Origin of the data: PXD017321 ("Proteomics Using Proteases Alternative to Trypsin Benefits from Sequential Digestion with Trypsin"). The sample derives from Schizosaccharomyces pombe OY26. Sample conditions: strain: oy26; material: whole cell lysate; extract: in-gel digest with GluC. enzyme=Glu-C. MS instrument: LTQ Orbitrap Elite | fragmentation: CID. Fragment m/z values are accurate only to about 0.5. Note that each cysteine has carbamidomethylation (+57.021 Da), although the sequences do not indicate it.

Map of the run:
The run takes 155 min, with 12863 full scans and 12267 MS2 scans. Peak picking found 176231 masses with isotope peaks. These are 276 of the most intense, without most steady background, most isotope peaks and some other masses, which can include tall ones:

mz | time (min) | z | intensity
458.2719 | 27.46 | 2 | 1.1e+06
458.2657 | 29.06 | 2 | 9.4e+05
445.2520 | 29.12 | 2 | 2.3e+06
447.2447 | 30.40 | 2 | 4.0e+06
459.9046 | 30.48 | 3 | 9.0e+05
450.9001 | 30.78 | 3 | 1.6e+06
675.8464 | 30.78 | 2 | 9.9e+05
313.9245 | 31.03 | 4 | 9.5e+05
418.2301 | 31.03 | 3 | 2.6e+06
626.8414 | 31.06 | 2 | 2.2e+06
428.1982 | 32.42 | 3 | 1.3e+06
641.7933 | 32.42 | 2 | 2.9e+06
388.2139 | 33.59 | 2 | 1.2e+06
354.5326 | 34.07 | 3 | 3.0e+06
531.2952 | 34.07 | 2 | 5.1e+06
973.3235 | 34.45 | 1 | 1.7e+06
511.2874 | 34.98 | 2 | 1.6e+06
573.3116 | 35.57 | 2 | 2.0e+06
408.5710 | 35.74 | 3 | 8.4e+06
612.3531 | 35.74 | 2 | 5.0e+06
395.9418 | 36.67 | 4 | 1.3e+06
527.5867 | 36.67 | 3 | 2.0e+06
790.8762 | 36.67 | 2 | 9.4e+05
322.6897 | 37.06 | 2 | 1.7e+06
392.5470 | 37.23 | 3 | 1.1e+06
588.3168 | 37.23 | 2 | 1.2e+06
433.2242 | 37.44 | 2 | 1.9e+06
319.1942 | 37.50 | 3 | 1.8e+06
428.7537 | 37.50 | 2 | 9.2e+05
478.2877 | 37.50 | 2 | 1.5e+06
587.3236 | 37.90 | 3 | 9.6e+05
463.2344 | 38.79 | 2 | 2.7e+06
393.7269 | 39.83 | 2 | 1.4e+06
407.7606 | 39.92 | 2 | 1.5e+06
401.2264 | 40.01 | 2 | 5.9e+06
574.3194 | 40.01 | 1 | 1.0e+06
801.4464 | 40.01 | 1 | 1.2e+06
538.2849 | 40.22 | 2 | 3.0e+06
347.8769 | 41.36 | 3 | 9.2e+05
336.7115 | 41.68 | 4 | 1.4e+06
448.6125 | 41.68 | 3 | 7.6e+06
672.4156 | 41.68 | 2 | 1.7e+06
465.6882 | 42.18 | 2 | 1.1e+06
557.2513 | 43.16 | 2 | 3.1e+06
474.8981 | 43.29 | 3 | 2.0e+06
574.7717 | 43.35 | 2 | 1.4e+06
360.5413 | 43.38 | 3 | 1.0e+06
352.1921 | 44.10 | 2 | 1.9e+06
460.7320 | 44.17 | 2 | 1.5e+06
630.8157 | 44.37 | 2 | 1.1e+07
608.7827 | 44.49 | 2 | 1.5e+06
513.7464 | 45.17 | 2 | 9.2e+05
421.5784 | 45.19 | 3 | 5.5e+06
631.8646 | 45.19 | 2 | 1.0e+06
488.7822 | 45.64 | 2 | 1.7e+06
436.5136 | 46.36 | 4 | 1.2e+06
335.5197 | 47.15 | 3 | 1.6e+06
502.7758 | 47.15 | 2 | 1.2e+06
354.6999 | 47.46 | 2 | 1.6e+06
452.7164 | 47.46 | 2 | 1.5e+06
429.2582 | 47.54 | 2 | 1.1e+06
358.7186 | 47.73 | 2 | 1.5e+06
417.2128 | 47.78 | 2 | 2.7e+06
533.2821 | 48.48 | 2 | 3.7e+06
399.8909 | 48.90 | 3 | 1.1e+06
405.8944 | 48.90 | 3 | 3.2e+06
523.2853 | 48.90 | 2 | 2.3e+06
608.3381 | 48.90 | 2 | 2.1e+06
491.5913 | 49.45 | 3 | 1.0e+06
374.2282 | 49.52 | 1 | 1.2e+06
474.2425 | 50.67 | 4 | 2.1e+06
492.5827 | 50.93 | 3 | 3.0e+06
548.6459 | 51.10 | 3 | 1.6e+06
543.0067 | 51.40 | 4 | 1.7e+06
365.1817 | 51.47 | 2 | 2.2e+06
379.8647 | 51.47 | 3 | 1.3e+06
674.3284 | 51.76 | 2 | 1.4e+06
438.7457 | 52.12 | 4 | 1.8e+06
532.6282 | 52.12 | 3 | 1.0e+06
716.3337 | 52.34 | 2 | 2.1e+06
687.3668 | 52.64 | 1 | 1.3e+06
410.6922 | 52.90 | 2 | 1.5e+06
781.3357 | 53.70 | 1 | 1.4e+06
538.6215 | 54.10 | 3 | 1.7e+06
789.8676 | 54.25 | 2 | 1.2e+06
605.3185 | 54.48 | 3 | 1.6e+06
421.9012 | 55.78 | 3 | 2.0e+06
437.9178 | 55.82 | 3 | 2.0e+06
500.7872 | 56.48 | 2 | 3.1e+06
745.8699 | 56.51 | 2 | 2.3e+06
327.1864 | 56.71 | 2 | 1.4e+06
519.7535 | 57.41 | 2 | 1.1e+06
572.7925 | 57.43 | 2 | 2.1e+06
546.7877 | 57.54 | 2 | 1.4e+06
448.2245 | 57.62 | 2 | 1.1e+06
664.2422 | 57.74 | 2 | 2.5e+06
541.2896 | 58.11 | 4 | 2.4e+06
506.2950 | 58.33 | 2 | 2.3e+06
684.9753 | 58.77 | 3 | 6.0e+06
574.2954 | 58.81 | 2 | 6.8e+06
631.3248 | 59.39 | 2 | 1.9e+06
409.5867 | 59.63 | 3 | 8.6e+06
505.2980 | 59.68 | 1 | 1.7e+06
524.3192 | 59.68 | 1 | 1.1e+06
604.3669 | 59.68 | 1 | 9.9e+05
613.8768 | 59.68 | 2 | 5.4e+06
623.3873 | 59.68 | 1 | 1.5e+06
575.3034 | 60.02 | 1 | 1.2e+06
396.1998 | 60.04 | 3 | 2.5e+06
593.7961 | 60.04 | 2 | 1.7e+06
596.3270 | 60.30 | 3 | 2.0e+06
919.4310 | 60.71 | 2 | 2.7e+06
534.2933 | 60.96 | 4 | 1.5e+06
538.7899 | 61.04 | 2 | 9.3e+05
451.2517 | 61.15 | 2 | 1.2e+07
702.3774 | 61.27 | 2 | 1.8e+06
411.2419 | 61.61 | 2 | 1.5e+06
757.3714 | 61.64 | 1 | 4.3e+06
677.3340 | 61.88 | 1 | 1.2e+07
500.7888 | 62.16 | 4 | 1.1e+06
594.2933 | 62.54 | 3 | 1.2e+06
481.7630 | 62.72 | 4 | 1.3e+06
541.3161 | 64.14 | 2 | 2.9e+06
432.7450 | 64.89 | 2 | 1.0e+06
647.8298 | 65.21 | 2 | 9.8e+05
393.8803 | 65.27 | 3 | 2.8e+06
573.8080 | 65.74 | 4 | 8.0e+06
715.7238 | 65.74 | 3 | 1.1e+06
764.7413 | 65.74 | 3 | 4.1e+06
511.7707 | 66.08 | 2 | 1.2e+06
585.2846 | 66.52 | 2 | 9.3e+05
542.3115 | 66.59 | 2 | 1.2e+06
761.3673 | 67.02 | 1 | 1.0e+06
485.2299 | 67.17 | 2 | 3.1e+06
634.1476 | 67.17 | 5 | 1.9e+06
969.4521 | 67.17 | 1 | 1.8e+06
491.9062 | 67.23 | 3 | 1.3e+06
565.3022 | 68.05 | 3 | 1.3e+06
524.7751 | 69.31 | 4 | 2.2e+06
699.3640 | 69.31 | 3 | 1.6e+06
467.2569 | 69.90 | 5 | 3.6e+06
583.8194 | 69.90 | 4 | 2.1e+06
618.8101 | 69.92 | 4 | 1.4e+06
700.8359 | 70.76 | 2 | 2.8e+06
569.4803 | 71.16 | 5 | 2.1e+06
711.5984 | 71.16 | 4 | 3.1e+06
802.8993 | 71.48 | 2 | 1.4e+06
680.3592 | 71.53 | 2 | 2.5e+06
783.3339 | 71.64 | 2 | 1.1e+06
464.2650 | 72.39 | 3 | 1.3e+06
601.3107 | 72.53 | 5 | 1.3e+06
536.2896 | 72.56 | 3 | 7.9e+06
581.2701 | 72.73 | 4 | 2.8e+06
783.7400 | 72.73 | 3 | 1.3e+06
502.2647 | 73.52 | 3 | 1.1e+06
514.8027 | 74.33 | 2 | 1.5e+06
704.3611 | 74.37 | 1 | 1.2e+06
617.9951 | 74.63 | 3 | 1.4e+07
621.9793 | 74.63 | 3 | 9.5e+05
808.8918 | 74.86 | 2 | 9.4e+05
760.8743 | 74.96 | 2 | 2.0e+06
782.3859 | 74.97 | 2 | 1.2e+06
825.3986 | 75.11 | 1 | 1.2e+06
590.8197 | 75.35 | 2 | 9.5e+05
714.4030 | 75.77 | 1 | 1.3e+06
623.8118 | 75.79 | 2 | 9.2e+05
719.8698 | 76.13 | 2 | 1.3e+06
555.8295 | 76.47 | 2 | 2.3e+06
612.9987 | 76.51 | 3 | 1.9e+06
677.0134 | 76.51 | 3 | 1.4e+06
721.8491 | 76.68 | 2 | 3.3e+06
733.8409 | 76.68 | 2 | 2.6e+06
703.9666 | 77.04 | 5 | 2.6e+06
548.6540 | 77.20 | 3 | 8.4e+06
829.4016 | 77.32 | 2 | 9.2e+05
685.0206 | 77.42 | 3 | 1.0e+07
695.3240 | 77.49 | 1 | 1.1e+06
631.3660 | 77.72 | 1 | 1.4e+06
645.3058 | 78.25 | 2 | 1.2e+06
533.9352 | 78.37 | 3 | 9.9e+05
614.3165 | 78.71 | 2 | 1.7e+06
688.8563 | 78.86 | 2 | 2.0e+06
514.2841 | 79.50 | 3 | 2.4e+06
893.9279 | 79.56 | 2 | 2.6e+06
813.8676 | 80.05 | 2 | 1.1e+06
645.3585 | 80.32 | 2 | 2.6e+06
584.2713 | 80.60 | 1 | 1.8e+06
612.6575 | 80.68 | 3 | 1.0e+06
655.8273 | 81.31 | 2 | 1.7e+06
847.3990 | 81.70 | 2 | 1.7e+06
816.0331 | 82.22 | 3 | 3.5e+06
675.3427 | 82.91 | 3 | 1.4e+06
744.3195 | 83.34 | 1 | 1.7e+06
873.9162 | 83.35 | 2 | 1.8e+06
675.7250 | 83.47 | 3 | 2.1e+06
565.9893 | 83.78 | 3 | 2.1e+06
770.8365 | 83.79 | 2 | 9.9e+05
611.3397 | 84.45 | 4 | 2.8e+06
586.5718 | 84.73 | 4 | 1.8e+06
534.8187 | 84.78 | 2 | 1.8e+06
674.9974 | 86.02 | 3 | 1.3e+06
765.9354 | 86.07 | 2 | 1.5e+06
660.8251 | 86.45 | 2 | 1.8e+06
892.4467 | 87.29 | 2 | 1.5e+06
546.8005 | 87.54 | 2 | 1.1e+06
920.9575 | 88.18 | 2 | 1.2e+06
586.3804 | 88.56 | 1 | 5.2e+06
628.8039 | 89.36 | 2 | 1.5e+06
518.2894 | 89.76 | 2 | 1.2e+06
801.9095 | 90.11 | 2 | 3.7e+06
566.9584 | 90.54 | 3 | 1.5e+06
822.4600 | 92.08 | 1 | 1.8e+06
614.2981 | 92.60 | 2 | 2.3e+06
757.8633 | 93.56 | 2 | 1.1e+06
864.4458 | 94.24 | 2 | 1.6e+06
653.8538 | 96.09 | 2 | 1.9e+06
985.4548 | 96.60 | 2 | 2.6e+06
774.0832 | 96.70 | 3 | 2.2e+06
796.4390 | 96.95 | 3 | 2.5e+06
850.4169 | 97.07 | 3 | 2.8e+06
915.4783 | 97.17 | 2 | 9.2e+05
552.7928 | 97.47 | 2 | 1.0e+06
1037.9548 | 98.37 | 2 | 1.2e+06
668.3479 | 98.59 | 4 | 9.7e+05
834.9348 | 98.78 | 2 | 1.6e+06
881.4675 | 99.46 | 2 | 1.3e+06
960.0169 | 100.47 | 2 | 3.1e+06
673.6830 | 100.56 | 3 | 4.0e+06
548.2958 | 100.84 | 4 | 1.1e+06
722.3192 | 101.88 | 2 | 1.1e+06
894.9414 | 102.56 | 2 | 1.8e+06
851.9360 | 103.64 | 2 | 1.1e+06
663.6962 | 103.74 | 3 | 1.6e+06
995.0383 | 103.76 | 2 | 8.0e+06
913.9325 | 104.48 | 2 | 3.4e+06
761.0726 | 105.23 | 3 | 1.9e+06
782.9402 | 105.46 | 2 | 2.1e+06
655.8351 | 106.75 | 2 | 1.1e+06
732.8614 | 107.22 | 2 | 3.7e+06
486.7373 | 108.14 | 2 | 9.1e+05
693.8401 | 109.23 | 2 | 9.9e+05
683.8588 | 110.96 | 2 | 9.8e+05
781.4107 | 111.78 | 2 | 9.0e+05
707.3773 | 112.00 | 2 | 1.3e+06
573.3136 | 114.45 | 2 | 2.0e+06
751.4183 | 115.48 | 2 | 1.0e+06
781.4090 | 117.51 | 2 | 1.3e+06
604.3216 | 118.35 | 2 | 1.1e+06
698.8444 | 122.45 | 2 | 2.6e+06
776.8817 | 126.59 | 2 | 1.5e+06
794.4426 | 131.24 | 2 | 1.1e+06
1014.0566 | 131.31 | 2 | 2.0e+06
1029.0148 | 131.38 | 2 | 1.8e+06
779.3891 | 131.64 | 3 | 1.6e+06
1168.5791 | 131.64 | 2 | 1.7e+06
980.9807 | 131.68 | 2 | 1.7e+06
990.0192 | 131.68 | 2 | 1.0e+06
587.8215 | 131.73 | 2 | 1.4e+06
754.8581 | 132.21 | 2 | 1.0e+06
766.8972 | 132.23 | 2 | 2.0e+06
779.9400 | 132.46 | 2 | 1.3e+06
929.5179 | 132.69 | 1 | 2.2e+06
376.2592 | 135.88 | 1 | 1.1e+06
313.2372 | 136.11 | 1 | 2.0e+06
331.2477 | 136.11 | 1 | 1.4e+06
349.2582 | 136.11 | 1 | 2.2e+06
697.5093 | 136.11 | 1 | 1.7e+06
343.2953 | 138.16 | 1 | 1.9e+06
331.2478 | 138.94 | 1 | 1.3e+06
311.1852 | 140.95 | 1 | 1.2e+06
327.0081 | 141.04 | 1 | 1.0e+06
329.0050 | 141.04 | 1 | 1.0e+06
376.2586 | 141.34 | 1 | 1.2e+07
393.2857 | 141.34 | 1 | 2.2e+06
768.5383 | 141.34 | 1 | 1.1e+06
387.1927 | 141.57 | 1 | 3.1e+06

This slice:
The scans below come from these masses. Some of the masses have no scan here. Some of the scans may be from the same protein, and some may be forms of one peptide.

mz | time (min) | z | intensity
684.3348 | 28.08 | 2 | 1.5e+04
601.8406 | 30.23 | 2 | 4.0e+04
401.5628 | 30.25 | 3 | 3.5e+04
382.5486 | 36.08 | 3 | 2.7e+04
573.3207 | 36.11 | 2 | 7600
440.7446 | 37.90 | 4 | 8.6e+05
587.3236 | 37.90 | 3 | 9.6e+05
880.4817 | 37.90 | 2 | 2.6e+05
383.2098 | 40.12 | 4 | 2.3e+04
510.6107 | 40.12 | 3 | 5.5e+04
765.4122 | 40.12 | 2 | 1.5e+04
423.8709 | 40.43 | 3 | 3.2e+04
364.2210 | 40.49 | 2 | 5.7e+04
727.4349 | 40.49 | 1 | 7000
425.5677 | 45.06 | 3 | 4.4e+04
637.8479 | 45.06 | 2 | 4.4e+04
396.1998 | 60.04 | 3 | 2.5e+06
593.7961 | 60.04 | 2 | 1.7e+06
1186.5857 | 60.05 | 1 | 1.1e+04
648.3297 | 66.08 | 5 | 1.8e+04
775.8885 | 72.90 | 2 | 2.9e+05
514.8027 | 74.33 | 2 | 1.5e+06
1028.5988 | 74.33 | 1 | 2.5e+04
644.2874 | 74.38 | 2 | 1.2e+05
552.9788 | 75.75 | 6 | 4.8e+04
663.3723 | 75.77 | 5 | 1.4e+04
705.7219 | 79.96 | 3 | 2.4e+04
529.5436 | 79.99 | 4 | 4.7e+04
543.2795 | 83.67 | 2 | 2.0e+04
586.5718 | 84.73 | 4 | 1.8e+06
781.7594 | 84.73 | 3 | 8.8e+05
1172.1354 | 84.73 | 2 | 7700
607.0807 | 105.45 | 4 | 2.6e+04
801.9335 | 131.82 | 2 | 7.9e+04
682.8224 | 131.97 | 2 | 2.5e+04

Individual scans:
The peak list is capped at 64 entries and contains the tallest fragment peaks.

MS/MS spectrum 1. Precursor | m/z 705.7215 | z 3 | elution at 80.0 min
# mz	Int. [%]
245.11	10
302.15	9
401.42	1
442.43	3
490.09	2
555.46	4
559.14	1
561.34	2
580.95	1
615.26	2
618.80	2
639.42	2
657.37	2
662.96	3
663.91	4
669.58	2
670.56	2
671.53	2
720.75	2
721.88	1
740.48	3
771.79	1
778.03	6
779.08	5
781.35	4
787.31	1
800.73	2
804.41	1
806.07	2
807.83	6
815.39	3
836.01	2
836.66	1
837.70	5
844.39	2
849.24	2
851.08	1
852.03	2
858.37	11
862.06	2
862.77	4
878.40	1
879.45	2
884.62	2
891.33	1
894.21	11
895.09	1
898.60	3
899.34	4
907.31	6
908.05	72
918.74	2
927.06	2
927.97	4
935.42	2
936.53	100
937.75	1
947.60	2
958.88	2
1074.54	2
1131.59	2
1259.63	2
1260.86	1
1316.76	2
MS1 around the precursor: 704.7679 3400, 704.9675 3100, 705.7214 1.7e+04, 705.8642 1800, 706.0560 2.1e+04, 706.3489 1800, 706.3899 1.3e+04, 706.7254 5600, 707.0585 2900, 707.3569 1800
Proposed peptides:
#1 LSKLLGKPVKFLDDCVGPE - 0.99
Source protein: Phosphoglycerate kinase (pgk1, O60101)
Fragment annotation:
894.21  y16^2
858.37  b15^2
245.11  y2
302.15  y3
778.03  b14^2
555.46  b5
740.48  b7
662.96  b12^2
898.60  b16-18^2
561.34  y5
918.74  b9-18

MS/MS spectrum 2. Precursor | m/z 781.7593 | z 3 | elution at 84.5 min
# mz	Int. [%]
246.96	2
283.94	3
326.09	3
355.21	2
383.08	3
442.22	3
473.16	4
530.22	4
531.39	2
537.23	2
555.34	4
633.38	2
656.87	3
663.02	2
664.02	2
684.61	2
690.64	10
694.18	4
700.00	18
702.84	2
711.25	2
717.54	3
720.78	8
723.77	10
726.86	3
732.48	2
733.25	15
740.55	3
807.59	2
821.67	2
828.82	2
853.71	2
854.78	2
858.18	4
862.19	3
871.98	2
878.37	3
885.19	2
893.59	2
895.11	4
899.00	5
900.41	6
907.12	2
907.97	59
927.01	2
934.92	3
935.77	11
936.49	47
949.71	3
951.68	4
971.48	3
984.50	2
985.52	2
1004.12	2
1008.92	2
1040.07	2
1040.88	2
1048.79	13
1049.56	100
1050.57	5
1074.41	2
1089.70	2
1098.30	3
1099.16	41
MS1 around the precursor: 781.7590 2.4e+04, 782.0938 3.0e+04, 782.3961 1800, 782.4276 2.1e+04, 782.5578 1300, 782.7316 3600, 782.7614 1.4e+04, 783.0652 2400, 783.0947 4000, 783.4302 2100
Relative to scan 1, the neutral mass is about 228.11 Da heavier. Shared peaks include that scan's b5 and b7. Moved by the same mass: that scan's y2 to 473.16 (y4 here), y3 to 530.22 (y5 here).
Proposed peptides:
#1 LSKLLGKPVKFLDDCVGPEVE - 0.99
Source protein: Phosphoglycerate kinase (pgk1, O60101)
Fragment annotation:
1049.56  b19^2
907.97  b16^2
700.00  b19^3
935.77  b17^2
530.22  y5
473.16  y4
555.34  b5
951.68  y17^2
895.11  y16^2
740.55  b7
442.22  b4
531.39  y5 13C

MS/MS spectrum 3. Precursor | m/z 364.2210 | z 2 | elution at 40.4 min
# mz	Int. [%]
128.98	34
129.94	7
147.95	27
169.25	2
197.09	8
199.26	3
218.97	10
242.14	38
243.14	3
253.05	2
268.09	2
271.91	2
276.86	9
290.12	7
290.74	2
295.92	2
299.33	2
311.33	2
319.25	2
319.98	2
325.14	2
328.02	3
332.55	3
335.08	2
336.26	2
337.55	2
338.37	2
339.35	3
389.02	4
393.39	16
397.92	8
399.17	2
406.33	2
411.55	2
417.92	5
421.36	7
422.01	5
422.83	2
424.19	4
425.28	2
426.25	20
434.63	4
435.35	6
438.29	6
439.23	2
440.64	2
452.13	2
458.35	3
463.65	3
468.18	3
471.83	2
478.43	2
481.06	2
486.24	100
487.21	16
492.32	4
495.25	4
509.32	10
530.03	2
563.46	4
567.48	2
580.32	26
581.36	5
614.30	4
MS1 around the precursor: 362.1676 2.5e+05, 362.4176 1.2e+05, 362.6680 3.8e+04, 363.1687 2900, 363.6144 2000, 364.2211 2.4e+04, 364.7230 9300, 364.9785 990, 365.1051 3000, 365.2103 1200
Proposed peptides:
#1 LKPVAAE - 0.99
Source protein: Phosphoglycerate kinase (pgk1, O60101)
Fragment annotation:
486.24  y5
242.14  b2
147.95  y1
580.32  b6
487.21  y5 13C
218.97  y2
509.32  b5
290.12  y3
438.29  b4
581.36  b6 13C
614.30  y6
492.32  b5-17
468.18  y5-18
439.23  b4 13C

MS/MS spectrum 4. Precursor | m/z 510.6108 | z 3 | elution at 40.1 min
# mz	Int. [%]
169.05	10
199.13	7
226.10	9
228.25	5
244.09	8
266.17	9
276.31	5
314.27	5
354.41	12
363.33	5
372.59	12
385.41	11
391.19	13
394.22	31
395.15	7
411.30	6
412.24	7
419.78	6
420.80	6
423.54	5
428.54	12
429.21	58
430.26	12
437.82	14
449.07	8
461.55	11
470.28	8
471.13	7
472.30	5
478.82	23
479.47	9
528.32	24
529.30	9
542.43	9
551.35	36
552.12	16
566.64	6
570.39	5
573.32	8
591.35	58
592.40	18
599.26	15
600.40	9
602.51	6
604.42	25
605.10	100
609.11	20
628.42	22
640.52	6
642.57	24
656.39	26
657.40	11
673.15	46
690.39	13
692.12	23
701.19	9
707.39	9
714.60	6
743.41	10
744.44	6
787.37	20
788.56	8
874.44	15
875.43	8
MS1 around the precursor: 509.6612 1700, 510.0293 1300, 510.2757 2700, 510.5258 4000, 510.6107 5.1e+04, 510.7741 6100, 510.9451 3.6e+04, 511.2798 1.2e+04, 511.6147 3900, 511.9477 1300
Proposed peptides:
#1 GQKDVKSPVTVDKE - 0.99
Source protein: Dihydroxyacetone kinase 1 (dak1, O13902)
Fragment annotation:
429.21  b4
591.35  y5
673.15  y12^2
551.35  y10^2
394.22  y7^2
656.39  b6
528.32  b5
692.12  b13^2
609.11  y11^2
787.37  y7
592.40  y5 13C
874.44  y8
437.82  y8^2
391.19  y3
690.39  y6
430.26  b4 13C
385.41  y7-18^2
657.40  b6 13C
743.41  b7
169.05  b2-17
529.30  b5 13C
542.43  y10-18^2
470.28  b9^2
573.32  y5-18
788.56  y7 13C
875.43  y8 13C
744.44  b7 13C
411.30  b4-18
276.31  y2
314.27  b3
363.33  b7-18^2
570.39  b11^2

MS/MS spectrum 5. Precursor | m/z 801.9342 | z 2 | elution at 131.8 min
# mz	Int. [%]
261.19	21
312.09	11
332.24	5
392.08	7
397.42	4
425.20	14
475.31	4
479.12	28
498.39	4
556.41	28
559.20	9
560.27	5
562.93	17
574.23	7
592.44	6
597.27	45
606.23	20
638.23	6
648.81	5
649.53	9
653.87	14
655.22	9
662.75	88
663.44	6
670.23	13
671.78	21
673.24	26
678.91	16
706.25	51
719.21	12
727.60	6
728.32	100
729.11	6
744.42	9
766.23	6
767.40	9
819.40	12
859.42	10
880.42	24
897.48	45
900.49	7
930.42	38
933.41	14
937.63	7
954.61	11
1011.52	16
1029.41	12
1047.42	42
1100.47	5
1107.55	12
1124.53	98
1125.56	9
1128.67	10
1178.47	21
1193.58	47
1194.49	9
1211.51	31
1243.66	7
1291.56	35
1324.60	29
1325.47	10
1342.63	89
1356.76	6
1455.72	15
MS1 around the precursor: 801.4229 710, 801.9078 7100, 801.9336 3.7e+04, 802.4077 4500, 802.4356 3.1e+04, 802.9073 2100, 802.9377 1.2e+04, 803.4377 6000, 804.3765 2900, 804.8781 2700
Proposed peptides:
#1 VVLLMNNLGGLSMLE - 0.99
Source protein: Dihydroxyacetone kinase 1 (dak1, O13902)
Fragment annotation:
1124.53  b11
1342.63  b13
706.25  y7
1193.58  b12-18
897.48  b8
1047.42  y10
1291.56  y12
1211.51  b12
1324.60  b13-18
479.12  y4
556.41  b5
880.42  b8-17
261.19  y2
1178.47  y11
1011.52  b10
1455.72  b14
933.41  y9
425.20  b4
670.23  b6
1029.41  y10-18
1107.55  b11-17
819.40  y8
312.09  b3
954.61  b9
1325.47  b13-18 13C
767.40  b7-17
1194.49  b12-18 13C
1125.56  b11 13C
392.08  y3
574.23  y5-18
766.23  b7-18

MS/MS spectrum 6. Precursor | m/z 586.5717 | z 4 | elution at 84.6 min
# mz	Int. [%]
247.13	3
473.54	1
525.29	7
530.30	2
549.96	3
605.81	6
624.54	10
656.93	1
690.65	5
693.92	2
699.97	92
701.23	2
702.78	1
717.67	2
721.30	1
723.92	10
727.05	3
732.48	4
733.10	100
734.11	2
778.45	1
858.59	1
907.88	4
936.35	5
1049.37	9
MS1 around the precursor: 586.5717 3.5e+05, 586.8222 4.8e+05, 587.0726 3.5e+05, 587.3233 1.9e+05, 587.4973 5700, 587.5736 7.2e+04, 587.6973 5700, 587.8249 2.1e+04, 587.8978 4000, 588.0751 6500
Same neutral mass as scan 2, in a different charge state and at about the same time. The peaks in common include that scan's b16^2, b19^2, b19^3 and y5.
Proposed peptides:
#1 LSKLLGKPVKFLDDCVGPEVE - 0.90
Source protein: Phosphoglycerate kinase (pgk1, O60101)
Fragment annotation:
733.10  b20^3
699.97  b19^3
624.54  b17^3
1049.37  b19^2
907.88  b16^2
247.13  y2
530.30  y5

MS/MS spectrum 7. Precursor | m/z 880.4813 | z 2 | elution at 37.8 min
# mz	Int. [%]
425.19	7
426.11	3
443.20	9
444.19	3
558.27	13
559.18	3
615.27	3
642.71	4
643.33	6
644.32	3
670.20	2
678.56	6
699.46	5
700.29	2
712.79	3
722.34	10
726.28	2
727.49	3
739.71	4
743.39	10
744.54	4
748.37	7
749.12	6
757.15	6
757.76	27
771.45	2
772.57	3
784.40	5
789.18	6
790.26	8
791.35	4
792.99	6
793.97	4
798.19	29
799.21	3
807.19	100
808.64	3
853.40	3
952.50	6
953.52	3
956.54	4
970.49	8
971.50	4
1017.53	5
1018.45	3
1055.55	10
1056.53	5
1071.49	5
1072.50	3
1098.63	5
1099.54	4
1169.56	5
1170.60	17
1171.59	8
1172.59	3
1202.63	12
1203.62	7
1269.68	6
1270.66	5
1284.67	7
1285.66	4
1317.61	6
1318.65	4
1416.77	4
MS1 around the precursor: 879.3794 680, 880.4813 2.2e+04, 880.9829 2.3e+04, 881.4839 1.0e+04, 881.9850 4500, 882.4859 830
Proposed peptides:
#1 GSAKVDGKKVKADASAVE - 0.99
Source protein: Phosphoglycerate kinase (pgk1, O60101)
Fragment annotation:
807.19  b17^2
757.76  b16^2
558.27  b6
1202.63  y12
722.34  b15^2
743.39  b8
443.20  b5
790.26  y8
970.49  b10
425.19  b5-18
1284.67  b13
1203.62  y12 13C
1317.61  y13
952.50  b10-18
1017.53  y10
1169.56  b12
1098.63  b11
744.54  b8 13C
1099.54  b11 13C
791.35  y8 13C
1285.66  b13 13C
1318.65  y13 13C
1416.77  y14
971.50  b10 13C
444.19  b5 13C
559.18  b6 13C
1018.45  y10 13C
853.40  b9-18
615.27  b7
726.28  b8-17

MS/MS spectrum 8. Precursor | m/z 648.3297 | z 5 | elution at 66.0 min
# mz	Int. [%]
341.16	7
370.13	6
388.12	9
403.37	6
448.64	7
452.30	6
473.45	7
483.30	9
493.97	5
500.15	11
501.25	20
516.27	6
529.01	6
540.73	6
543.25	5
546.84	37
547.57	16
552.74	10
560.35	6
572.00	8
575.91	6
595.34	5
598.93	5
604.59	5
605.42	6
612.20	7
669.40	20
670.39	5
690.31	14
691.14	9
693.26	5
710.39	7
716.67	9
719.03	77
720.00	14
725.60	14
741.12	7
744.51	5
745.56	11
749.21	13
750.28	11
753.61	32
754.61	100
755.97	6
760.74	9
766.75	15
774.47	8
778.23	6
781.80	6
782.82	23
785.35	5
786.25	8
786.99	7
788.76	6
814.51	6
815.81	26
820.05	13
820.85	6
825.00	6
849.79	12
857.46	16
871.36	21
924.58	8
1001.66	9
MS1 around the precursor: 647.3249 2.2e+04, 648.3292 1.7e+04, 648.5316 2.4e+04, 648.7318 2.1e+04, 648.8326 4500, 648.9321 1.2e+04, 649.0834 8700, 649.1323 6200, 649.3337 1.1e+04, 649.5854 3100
Proposed peptides:
#1 NLIKAEPKITKFDTMAGDGDCGTTLKRGAE - 0.99
Source protein: Dihydroxyacetone kinase 1 (dak1, O13902)
Fragment annotation:
754.61  y15^2
719.03  y14^2
546.84  y10^2 or y16^3
669.40  b6
690.31  y13^2
820.05  y16^2
745.56  y15-18^2
1001.66  y19^2
774.47  y7
341.16  b3
560.35  y5
452.30  b4-17
670.39  b6 13C
543.25  y5-17

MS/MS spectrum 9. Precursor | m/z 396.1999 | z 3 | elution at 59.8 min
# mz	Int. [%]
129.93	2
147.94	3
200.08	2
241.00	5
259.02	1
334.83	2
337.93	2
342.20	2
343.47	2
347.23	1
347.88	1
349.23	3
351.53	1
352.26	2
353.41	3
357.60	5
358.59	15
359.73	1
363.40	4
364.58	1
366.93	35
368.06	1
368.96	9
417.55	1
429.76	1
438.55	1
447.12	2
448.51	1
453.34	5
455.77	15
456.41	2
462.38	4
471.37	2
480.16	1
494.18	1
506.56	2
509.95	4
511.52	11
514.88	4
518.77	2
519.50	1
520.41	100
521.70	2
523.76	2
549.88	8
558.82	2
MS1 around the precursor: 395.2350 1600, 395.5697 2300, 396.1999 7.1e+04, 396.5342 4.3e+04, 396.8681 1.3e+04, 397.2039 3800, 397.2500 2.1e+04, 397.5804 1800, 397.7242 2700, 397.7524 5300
Proposed peptides:
#1 NLRFHIEEE - 0.95
Source protein: Phosphoglycerate kinase (pgk1, O60101)
Fragment annotation:
520.41  b8^2
455.77  b7^2
358.59  y8^3
511.52  b8-18^2
147.94  y1
334.83  b5^2

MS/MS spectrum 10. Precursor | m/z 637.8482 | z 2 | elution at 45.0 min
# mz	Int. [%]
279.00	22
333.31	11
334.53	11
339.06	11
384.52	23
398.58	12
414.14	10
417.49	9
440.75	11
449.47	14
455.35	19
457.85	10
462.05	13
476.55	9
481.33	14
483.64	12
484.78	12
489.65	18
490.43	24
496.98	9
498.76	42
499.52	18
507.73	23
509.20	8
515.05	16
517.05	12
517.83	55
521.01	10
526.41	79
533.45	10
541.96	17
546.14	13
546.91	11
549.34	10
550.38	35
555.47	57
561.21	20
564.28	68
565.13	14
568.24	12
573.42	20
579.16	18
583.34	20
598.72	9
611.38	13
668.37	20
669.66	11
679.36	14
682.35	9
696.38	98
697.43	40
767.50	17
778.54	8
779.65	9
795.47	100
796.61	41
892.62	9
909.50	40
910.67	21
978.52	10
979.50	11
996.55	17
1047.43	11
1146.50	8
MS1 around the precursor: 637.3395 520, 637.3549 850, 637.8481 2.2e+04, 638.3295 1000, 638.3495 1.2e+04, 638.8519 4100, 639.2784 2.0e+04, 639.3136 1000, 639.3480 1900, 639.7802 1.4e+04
Proposed peptides:
#1 KVRQAIVNSME - 0.99
Source protein: Dihydroxyacetone kinase 1 (dak1, O13902)
Fragment annotation:
795.47  b7
696.38  b6
564.28  b10^2
498.76  b9^2
796.61  b7 13C
697.43  b6 13C
909.50  b8
279.00  y2
910.67  b8 13C
583.34  b5
561.21  y5-18
579.16  y5
996.55  b9
767.50  a7
679.36  b6-17
1047.43  y9
979.50  b9-17
978.52  b9-18
1146.50  y10
778.54  b7-17

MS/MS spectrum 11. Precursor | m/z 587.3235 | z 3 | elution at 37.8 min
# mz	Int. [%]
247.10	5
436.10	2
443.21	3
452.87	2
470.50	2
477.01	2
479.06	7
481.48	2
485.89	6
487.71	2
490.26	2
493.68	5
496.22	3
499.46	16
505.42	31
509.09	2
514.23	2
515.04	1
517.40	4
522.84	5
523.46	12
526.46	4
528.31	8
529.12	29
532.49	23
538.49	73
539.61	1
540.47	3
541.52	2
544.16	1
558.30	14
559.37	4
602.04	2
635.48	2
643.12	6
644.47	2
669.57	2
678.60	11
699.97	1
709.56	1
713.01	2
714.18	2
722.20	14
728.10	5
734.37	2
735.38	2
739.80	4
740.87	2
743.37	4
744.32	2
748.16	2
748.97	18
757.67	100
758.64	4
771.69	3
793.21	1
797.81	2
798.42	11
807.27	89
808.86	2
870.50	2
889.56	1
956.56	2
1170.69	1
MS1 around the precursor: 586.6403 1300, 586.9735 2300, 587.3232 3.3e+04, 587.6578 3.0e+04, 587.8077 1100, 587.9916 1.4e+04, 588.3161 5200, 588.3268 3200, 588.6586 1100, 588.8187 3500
The same neutral mass as scan 7, in a different charge state and at about the same time. The peaks in common include that scan's b5, b6, b8, b15^2, b16^2 and b17^2.
Proposed peptides:
#1 GSAKVDGKKVKADASAVE - 0.99
Source protein: Phosphoglycerate kinase (pgk1, O60101)
Fragment annotation:
757.67  b16^2
807.27  b17^2
538.49  b17^3
505.42  b16^3
532.49  b17-18^3
499.46  b16-18^3
558.30  b6
722.20  b15^2
678.60  b14^2
798.42  b17-17^2 or b17-18^2
485.89  b10^2
643.12  b13^2
247.10  y2
743.37  b8
559.37  b6 13C
443.21  b5
713.01  b15-18^2
602.04  y12^2
744.32  b8 13C

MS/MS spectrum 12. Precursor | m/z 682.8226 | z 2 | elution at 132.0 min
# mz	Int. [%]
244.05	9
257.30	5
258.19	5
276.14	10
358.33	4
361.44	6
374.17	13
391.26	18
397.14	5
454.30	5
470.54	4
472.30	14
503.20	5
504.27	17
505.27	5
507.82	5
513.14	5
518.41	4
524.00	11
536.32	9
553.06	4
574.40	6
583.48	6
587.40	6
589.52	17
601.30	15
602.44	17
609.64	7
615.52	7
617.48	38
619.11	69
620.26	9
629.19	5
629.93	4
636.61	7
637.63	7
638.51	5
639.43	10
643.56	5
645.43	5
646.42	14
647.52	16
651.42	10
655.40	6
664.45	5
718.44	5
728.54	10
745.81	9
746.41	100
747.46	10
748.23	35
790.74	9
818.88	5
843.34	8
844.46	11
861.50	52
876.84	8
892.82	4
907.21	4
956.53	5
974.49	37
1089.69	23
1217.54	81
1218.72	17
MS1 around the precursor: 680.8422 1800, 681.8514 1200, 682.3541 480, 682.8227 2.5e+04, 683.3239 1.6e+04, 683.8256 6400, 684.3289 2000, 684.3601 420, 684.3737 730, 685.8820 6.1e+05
Proposed peptides:
#1 FGWLLEDLDQE - 0.98
Source protein: Suppressor of glycerol defect protein 1 (sgd1, O13971)
Fragment annotation:
746.41  b6
1217.54  y10
619.11  y5
861.50  y7
617.48  b5
974.49  y8
748.23  y6
1089.69  b9
391.26  y3 or b3
1218.72  y10 13C
504.27  y4 or b4
601.30  y5-18
374.17  y3-17 or b3-17
728.54  b6-18
747.46  b6 13C
276.14  y2
620.26  y5 13C
718.44  a6

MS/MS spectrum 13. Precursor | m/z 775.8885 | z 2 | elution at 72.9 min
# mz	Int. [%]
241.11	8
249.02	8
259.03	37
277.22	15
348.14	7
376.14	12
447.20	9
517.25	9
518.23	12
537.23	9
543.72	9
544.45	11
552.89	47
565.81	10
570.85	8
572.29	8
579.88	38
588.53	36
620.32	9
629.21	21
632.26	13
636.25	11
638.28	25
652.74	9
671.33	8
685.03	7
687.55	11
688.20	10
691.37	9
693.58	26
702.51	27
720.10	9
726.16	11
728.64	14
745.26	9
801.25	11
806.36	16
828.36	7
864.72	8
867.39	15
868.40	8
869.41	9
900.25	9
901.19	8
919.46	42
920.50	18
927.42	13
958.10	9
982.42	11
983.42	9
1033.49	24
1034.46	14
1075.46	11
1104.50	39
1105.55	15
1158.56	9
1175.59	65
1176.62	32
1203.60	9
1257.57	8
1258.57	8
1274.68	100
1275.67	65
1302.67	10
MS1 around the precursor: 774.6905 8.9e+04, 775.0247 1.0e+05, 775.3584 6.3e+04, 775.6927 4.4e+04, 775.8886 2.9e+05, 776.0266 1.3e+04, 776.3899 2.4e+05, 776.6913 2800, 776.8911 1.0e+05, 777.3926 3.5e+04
Proposed peptides:
#1 TFVKTNDLNAAVEE - 0.99
Source protein: Dihydroxyacetone kinase 1 (dak1, O13902)
Fragment annotation:
1274.68  b12
1275.67  b12 13C
1175.59  b11
552.89  b10^2
919.46  b8
1104.50  b10
259.03  y2-18
588.53  b11^2
1176.62  b11 13C
702.51  b13^2
1033.49  b9
920.50  b8 13C
806.36  b7
1105.55  b10 13C
277.22  y2
1034.46  b9 13C
632.26  y6
518.23  y5
376.14  y3
1075.46  y10
1302.67  y12
1203.60  y11
517.25  b9^2
1158.56  b11-17
447.20  y4
691.37  b6
745.26  y7
1257.57  b12-17
249.02  b2
348.14  b3

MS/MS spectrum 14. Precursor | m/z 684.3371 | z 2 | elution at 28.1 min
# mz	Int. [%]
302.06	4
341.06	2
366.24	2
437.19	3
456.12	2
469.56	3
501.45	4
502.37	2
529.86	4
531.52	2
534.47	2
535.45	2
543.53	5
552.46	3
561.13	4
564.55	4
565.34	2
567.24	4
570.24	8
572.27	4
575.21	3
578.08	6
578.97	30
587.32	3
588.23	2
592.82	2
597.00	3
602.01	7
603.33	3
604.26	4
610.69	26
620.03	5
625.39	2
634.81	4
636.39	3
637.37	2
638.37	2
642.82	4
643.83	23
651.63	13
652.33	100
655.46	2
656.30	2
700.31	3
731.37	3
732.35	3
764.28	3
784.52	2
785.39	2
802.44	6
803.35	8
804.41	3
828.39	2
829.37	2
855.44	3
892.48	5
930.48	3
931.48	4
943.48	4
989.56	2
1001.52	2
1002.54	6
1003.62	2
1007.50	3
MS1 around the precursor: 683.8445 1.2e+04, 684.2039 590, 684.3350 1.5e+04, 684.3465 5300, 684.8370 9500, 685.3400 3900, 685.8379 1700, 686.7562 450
Proposed peptides:
#1 SMM[Oxidation]AKAKKN[Deamidated]NVE - 0.60
#2 SM[Oxidation]MAKAKKN[Deamidated]NVE - 0.35
Source protein: Phosphoglycerate kinase (pgk1, O60101)
Fragment annotation (top candidate):
610.69  b11^2
803.35  y7
1002.54  y9
892.48  b8
604.26  y5
931.48  y8
1007.50  b9
732.35  y6
764.28  b7
804.41  y7 13C
587.32  y5-17
636.39  b6
437.19  b4
1003.62  y9 13C

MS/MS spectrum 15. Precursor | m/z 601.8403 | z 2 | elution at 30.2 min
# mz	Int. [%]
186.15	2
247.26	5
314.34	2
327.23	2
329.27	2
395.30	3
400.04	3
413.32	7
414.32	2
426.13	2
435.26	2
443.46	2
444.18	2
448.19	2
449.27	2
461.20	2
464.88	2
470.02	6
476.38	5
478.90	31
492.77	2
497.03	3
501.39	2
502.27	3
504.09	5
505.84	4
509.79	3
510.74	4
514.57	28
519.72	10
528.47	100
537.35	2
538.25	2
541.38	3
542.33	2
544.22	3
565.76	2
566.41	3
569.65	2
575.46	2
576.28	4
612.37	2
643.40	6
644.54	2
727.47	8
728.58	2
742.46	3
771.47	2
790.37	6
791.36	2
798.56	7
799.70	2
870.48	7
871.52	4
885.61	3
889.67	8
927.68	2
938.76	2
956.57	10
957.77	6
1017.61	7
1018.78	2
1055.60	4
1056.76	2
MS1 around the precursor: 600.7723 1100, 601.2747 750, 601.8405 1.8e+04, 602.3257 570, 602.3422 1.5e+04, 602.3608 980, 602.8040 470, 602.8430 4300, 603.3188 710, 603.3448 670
Relative to scan 7, this peptide measures about 557.28 Da lighter. Shared peaks include scan 7's y8 and y10. Shifted by that mass: that scan's b8 to 186.15 (b2 here), b10 to 413.32 (b4 here), b11 to 541.38 (b5 here), b12 to 612.37 (b6 here), b13 to 727.47 (b7 here).
Proposed peptides:
#1 GKKVKADASAVE - 0.99
Source protein: Phosphoglycerate kinase (pgk1, O60101)
Fragment annotation:
528.47  b11^2
478.90  b10^2
519.72  b11-18^2 or b11-17^2
956.57  b10
727.47  b7
413.32  b4
1017.61  y10
798.56  b8
790.37  y8
247.26  y2
476.38  y5
1055.60  b11
541.38  b5
395.30  b4-18
885.61  b9
612.37  b6
314.34  b3
1018.78  y10 13C
1056.76  b11 13C
799.70  b8 13C
186.15  b2
791.36  y8 13C
414.32  b4 13C
728.58  b7 13C

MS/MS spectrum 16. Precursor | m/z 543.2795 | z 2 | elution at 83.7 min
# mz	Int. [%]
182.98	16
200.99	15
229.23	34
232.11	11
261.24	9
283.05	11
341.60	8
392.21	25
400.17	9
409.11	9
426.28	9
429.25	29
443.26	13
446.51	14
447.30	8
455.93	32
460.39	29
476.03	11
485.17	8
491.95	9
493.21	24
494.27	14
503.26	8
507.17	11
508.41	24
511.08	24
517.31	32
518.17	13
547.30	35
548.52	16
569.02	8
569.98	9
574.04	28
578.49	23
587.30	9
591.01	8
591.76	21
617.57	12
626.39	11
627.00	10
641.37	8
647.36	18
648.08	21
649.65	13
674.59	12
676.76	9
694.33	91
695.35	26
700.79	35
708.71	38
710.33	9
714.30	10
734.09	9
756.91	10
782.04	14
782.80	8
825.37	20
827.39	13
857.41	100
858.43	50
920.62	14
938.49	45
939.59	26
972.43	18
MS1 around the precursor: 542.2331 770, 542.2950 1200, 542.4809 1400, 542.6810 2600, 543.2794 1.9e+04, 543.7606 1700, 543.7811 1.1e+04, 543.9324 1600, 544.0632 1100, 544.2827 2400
Proposed peptides:
#1 LDYFSKALE - 0.99
Source protein: Phosphoglycerate kinase (pgk1, O60101)
Fragment annotation:
857.41  y7
694.33  y6
858.43  y7 13C
938.49  b8
547.30  y5
229.23  b2
429.25  y7^2
460.39  y4
939.59  b8 13C
695.35  y6 13C
392.21  b3
825.37  b7
972.43  y8
443.26  y4-17
626.39  b5
261.24  y2

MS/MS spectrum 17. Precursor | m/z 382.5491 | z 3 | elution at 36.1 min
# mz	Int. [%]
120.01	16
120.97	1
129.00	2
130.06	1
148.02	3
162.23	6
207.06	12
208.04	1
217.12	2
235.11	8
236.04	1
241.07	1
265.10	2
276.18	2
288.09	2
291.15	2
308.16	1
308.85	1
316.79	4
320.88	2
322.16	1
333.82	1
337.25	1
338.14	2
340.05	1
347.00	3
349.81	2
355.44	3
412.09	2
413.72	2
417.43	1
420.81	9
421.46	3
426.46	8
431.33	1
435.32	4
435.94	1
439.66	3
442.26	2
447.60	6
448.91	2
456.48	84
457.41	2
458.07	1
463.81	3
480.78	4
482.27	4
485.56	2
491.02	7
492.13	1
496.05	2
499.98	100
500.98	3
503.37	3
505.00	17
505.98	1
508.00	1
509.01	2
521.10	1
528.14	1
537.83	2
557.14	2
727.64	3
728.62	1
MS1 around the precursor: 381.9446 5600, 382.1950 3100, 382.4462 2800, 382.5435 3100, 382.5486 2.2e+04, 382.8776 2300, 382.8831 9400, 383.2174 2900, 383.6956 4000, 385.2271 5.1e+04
Proposed peptides:
#1 FSAISHKVKE - 0.99
Source protein: Dihydroxyacetone kinase 1 (dak1, O13902)
Fragment annotation:
499.98  y9^2 or b9^2
456.48  y8^2
120.01  imm F
207.06  a2
420.81  y7^2
235.11  b2
148.02  y1
503.37  y4
288.09  b3-18
320.88  y5^2

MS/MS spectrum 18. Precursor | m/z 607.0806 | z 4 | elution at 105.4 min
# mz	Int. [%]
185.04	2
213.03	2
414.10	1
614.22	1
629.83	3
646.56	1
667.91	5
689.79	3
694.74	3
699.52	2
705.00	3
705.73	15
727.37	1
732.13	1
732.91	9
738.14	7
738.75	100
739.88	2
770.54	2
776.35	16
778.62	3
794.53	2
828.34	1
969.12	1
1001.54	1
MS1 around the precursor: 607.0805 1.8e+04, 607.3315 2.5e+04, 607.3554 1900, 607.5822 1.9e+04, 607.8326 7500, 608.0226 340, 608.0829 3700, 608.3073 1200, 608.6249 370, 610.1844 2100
Proposed peptides:
#1 VLVLDGLKSLADMNKTLTVHEE - 0.99
Source protein: Dihydroxyacetone kinase 1 (dak1, O13902)
Fragment annotation:
738.75  y20^3
776.35  y21^3
705.73  y19^3
667.91  y18^3
694.74  y12^2
213.03  b2
828.34  y7
414.10  y3
614.22  y5

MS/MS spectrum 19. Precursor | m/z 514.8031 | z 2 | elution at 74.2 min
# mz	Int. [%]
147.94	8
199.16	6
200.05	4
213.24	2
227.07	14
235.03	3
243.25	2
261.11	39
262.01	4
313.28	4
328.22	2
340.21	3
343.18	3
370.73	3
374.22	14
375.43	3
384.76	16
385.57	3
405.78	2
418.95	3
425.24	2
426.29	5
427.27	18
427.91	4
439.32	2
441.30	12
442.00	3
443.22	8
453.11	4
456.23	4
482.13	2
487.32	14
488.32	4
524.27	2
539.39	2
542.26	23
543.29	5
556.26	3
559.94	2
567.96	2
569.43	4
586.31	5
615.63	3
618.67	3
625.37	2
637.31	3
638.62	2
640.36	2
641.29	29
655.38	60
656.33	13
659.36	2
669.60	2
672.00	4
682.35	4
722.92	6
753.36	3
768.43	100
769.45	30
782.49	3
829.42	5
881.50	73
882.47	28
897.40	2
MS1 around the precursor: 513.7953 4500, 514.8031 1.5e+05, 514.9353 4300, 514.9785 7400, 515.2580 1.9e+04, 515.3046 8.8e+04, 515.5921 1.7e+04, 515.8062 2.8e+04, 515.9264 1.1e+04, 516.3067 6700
Proposed peptides:
#1 AKGGEVILLE - 0.99
Source protein: Phosphoglycerate kinase (pgk1, O60101)
Fragment annotation:
768.43  b8
881.50  b9
655.38  b7
261.11  y2
769.45  b8 13C
882.47  b9 13C
542.26  b6
384.76  b8^2
487.32  y4
374.22  y3
656.33  b7 13C
441.30  b9^2
147.94  y1
443.22  b5
829.42  y8
586.31  y5
543.29  b6 13C
488.32  y4 13C
637.31  b7-18
425.24  b5-18
524.27  b6-18

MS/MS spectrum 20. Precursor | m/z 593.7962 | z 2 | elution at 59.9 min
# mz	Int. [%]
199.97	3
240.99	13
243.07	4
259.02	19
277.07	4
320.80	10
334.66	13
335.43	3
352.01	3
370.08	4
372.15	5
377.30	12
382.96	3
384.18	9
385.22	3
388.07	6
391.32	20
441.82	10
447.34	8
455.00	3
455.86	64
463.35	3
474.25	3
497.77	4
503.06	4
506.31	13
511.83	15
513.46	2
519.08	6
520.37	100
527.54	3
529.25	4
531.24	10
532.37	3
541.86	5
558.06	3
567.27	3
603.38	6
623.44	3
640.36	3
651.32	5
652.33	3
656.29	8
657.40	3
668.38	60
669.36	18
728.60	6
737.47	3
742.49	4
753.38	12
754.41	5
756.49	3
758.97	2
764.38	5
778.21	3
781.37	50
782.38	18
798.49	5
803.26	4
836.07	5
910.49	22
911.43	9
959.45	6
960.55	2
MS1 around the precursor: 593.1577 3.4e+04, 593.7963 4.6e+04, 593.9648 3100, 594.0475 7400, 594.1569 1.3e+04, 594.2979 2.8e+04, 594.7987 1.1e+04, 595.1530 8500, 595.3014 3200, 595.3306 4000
The same neutral mass as scan 9, at another charge and at about the same time. Recurring here: scan 9's b5^2, b7^2 and b8^2.
Proposed peptides:
#1 NLRFHIEEE - 0.99
Source protein: Phosphoglycerate kinase (pgk1, O60101)
Fragment annotation:
520.37  b8^2
455.86  b7^2
668.38  b5
781.37  b6
910.49  b7
391.32  b6^2
259.02  y2-18
669.36  b5 13C
782.38  b6 13C
334.66  b5^2
753.38  a6
531.24  b4
911.43  b7 13C
384.18  b3
656.29  y5
388.07  y3-18
519.08  y4
959.45  y7
651.32  b5-17
764.38  b6-17
277.07  y2
803.26  y6
532.37  b4 13C
657.40  y5 13C
199.97  a2
385.22  b3 13C
960.55  y7 13C

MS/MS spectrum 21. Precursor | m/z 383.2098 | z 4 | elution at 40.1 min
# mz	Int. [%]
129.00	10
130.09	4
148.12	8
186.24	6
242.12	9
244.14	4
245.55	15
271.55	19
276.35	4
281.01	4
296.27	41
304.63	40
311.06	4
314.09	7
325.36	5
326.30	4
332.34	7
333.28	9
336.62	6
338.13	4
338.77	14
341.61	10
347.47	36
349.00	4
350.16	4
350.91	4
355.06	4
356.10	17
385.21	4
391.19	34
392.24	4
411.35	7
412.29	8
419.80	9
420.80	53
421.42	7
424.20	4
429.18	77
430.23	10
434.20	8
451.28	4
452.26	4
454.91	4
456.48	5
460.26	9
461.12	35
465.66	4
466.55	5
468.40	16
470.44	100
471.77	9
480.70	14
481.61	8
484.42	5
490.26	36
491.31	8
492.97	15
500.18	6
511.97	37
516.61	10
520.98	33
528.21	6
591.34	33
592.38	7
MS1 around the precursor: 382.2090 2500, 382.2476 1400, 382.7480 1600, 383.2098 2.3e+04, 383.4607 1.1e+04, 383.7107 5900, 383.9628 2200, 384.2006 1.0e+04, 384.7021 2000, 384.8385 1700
The same neutral mass as scan 4, at another charge and at about the same time. Shared peaks include scan 4's b4, b5, b9^2, y3 and y5.
Proposed peptides:
#1 GQKDVKSPVTVDKE - 0.99
Source protein: Dihydroxyacetone kinase 1 (dak1, O13902)
Fragment annotation:
470.44  b9^2
429.18  b4
420.80  b8^2
296.27  y5^2 or b3-18
511.97  b10-18^2
490.26  y4
391.19  y3
591.34  y5
520.98  b10^2
492.97  y9-18^2
430.23  b4 13C
148.12  y1
491.31  y4 13C
592.38  y5 13C
528.21  b5
186.24  b2
392.24  y3 13C

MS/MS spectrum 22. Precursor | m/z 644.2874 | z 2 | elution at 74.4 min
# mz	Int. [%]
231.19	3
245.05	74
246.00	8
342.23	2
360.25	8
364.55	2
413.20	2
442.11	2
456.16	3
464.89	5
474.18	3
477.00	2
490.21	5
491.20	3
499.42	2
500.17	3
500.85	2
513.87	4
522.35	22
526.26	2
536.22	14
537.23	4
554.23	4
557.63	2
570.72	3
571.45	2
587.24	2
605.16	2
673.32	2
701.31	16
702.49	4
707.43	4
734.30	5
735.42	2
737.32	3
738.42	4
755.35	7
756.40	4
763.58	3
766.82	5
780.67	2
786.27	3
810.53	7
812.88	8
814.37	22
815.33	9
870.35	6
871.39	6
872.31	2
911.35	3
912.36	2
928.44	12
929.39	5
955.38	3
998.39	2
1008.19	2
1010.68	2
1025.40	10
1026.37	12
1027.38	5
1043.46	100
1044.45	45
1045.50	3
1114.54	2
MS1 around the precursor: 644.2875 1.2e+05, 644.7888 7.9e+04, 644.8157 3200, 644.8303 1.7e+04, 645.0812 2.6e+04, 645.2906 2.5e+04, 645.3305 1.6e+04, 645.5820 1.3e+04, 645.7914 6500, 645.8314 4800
Proposed peptides:
#1 [Acetyl]-MDKHFINDPE - 0.99
Source protein: Dihydroxyacetone kinase 1 (dak1, O13902)
Fragment annotation:
1043.46  b8
245.05  y2
1044.45  b8 13C
814.37  b6
522.35  b8^2
701.31  b5
536.22  b4-18
928.44  b7
1026.37  b8-17
1025.40  b8-18
815.33  b6 13C
360.25  y3
871.39  y7
1027.38  b8-17 13C
734.30  y6
929.39  b7 13C
702.49  b5 13C
554.23  b4
911.35  b7-17
474.18  y4
456.16  y4-18
587.24  y5
673.32  a5
735.42  y6 13C
872.31  y7 13C

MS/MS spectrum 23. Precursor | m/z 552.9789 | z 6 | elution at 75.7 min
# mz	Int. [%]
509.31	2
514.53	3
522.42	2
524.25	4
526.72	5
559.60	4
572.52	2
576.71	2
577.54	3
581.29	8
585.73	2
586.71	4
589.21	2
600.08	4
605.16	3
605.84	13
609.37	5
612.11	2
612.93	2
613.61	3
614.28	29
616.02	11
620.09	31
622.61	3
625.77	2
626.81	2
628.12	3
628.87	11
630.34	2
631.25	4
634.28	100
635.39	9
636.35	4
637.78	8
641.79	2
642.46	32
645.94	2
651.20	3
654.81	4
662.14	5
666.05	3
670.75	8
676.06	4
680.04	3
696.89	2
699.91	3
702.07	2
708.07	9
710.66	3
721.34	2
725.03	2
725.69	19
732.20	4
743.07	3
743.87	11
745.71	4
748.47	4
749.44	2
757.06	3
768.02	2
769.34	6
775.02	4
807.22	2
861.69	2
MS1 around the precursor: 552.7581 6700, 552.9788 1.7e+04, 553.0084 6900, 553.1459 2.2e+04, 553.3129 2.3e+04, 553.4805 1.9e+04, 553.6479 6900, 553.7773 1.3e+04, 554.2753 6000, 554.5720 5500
Proposed peptides:
#1 [Gln->pyro-Glu]-QQPKAVILMSHLGRPNGARVAKYSLKPVAAE - 0.90
Source protein: Phosphoglycerate kinase (pgk1, O60101)
Fragment annotation:
614.28  y6
748.47  b7
749.44  b7 13C

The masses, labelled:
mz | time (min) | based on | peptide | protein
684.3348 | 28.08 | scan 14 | SMM[Oxidation]AKAKKN[Deamidated]NVE (site uncertain) | pgk1
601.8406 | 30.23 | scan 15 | GKKVKADASAVE | pgk1
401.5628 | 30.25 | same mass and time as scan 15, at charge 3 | GKKVKADASAVE | pgk1
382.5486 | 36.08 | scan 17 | FSAISHKVKE | dak1
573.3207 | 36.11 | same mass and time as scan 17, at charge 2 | FSAISHKVKE | dak1
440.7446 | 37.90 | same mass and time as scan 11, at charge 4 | GSAKVDGKKVKADASAVE | pgk1
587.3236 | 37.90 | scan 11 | GSAKVDGKKVKADASAVE | pgk1
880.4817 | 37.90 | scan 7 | GSAKVDGKKVKADASAVE | pgk1
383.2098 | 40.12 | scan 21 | GQKDVKSPVTVDKE | dak1
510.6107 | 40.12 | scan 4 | GQKDVKSPVTVDKE | dak1
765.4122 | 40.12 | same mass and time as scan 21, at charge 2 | GQKDVKSPVTVDKE | dak1
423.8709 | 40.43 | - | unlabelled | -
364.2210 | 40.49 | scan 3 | LKPVAAE | pgk1
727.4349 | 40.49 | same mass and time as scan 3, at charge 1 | LKPVAAE | pgk1
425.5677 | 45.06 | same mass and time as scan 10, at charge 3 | KVRQAIVNSME | dak1
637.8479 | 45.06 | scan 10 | KVRQAIVNSME | dak1
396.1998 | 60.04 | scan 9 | NLRFHIEEE | pgk1
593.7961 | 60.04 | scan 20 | NLRFHIEEE | pgk1
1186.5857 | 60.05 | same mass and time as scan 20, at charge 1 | NLRFHIEEE | pgk1
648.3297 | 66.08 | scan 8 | NLIKAEPKITKFDTMAGDGDCGTTLKRGAE | dak1
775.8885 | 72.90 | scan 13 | TFVKTNDLNAAVEE | dak1
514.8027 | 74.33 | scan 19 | AKGGEVILLE | pgk1
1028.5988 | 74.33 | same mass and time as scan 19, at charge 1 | AKGGEVILLE | pgk1
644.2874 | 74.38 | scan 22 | [Acetyl]-MDKHFINDPE | dak1
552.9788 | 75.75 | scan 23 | [Gln->pyro-Glu]-QQPKAVILMSHLGRPNGARVAKYSLKPVAAE | pgk1
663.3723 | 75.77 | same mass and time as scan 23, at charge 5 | [Gln->pyro-Glu]-QQPKAVILMSHLGRPNGARVAKYSLKPVAAE | pgk1
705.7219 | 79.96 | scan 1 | LSKLLGKPVKFLDDCVGPE | pgk1
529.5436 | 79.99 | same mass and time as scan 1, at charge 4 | LSKLLGKPVKFLDDCVGPE | pgk1
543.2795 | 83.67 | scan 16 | LDYFSKALE | pgk1
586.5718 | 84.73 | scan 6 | LSKLLGKPVKFLDDCVGPEVE | pgk1
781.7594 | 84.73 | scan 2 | LSKLLGKPVKFLDDCVGPEVE | pgk1
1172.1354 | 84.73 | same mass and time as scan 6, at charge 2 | LSKLLGKPVKFLDDCVGPEVE | pgk1
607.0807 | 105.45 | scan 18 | VLVLDGLKSLADMNKTLTVHEE | dak1
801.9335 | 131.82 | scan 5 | VVLLMNNLGGLSMLE | dak1
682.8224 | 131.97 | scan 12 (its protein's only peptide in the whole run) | FGWLLEDLDQE | sgd1 (rests on one peptide)

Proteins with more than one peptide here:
- Scans 1, 2, 3, 6, 7, 9, 11, 14, 15, 16, 19, 20 and 23: 10 peptides of Phosphoglycerate kinase (pgk1, O60101). These scans cover residues 53-104, 110-146, 191-199 and 265-276 of its 414 residues.
- Scans 4, 5, 8, 10, 13, 17, 18, 21 and 22: 8 peptides of Dihydroxyacetone kinase 1 (dak1, O13902). These scans cover residues 1-32, 265-289, 371-425 and 523-536 of its 580 residues.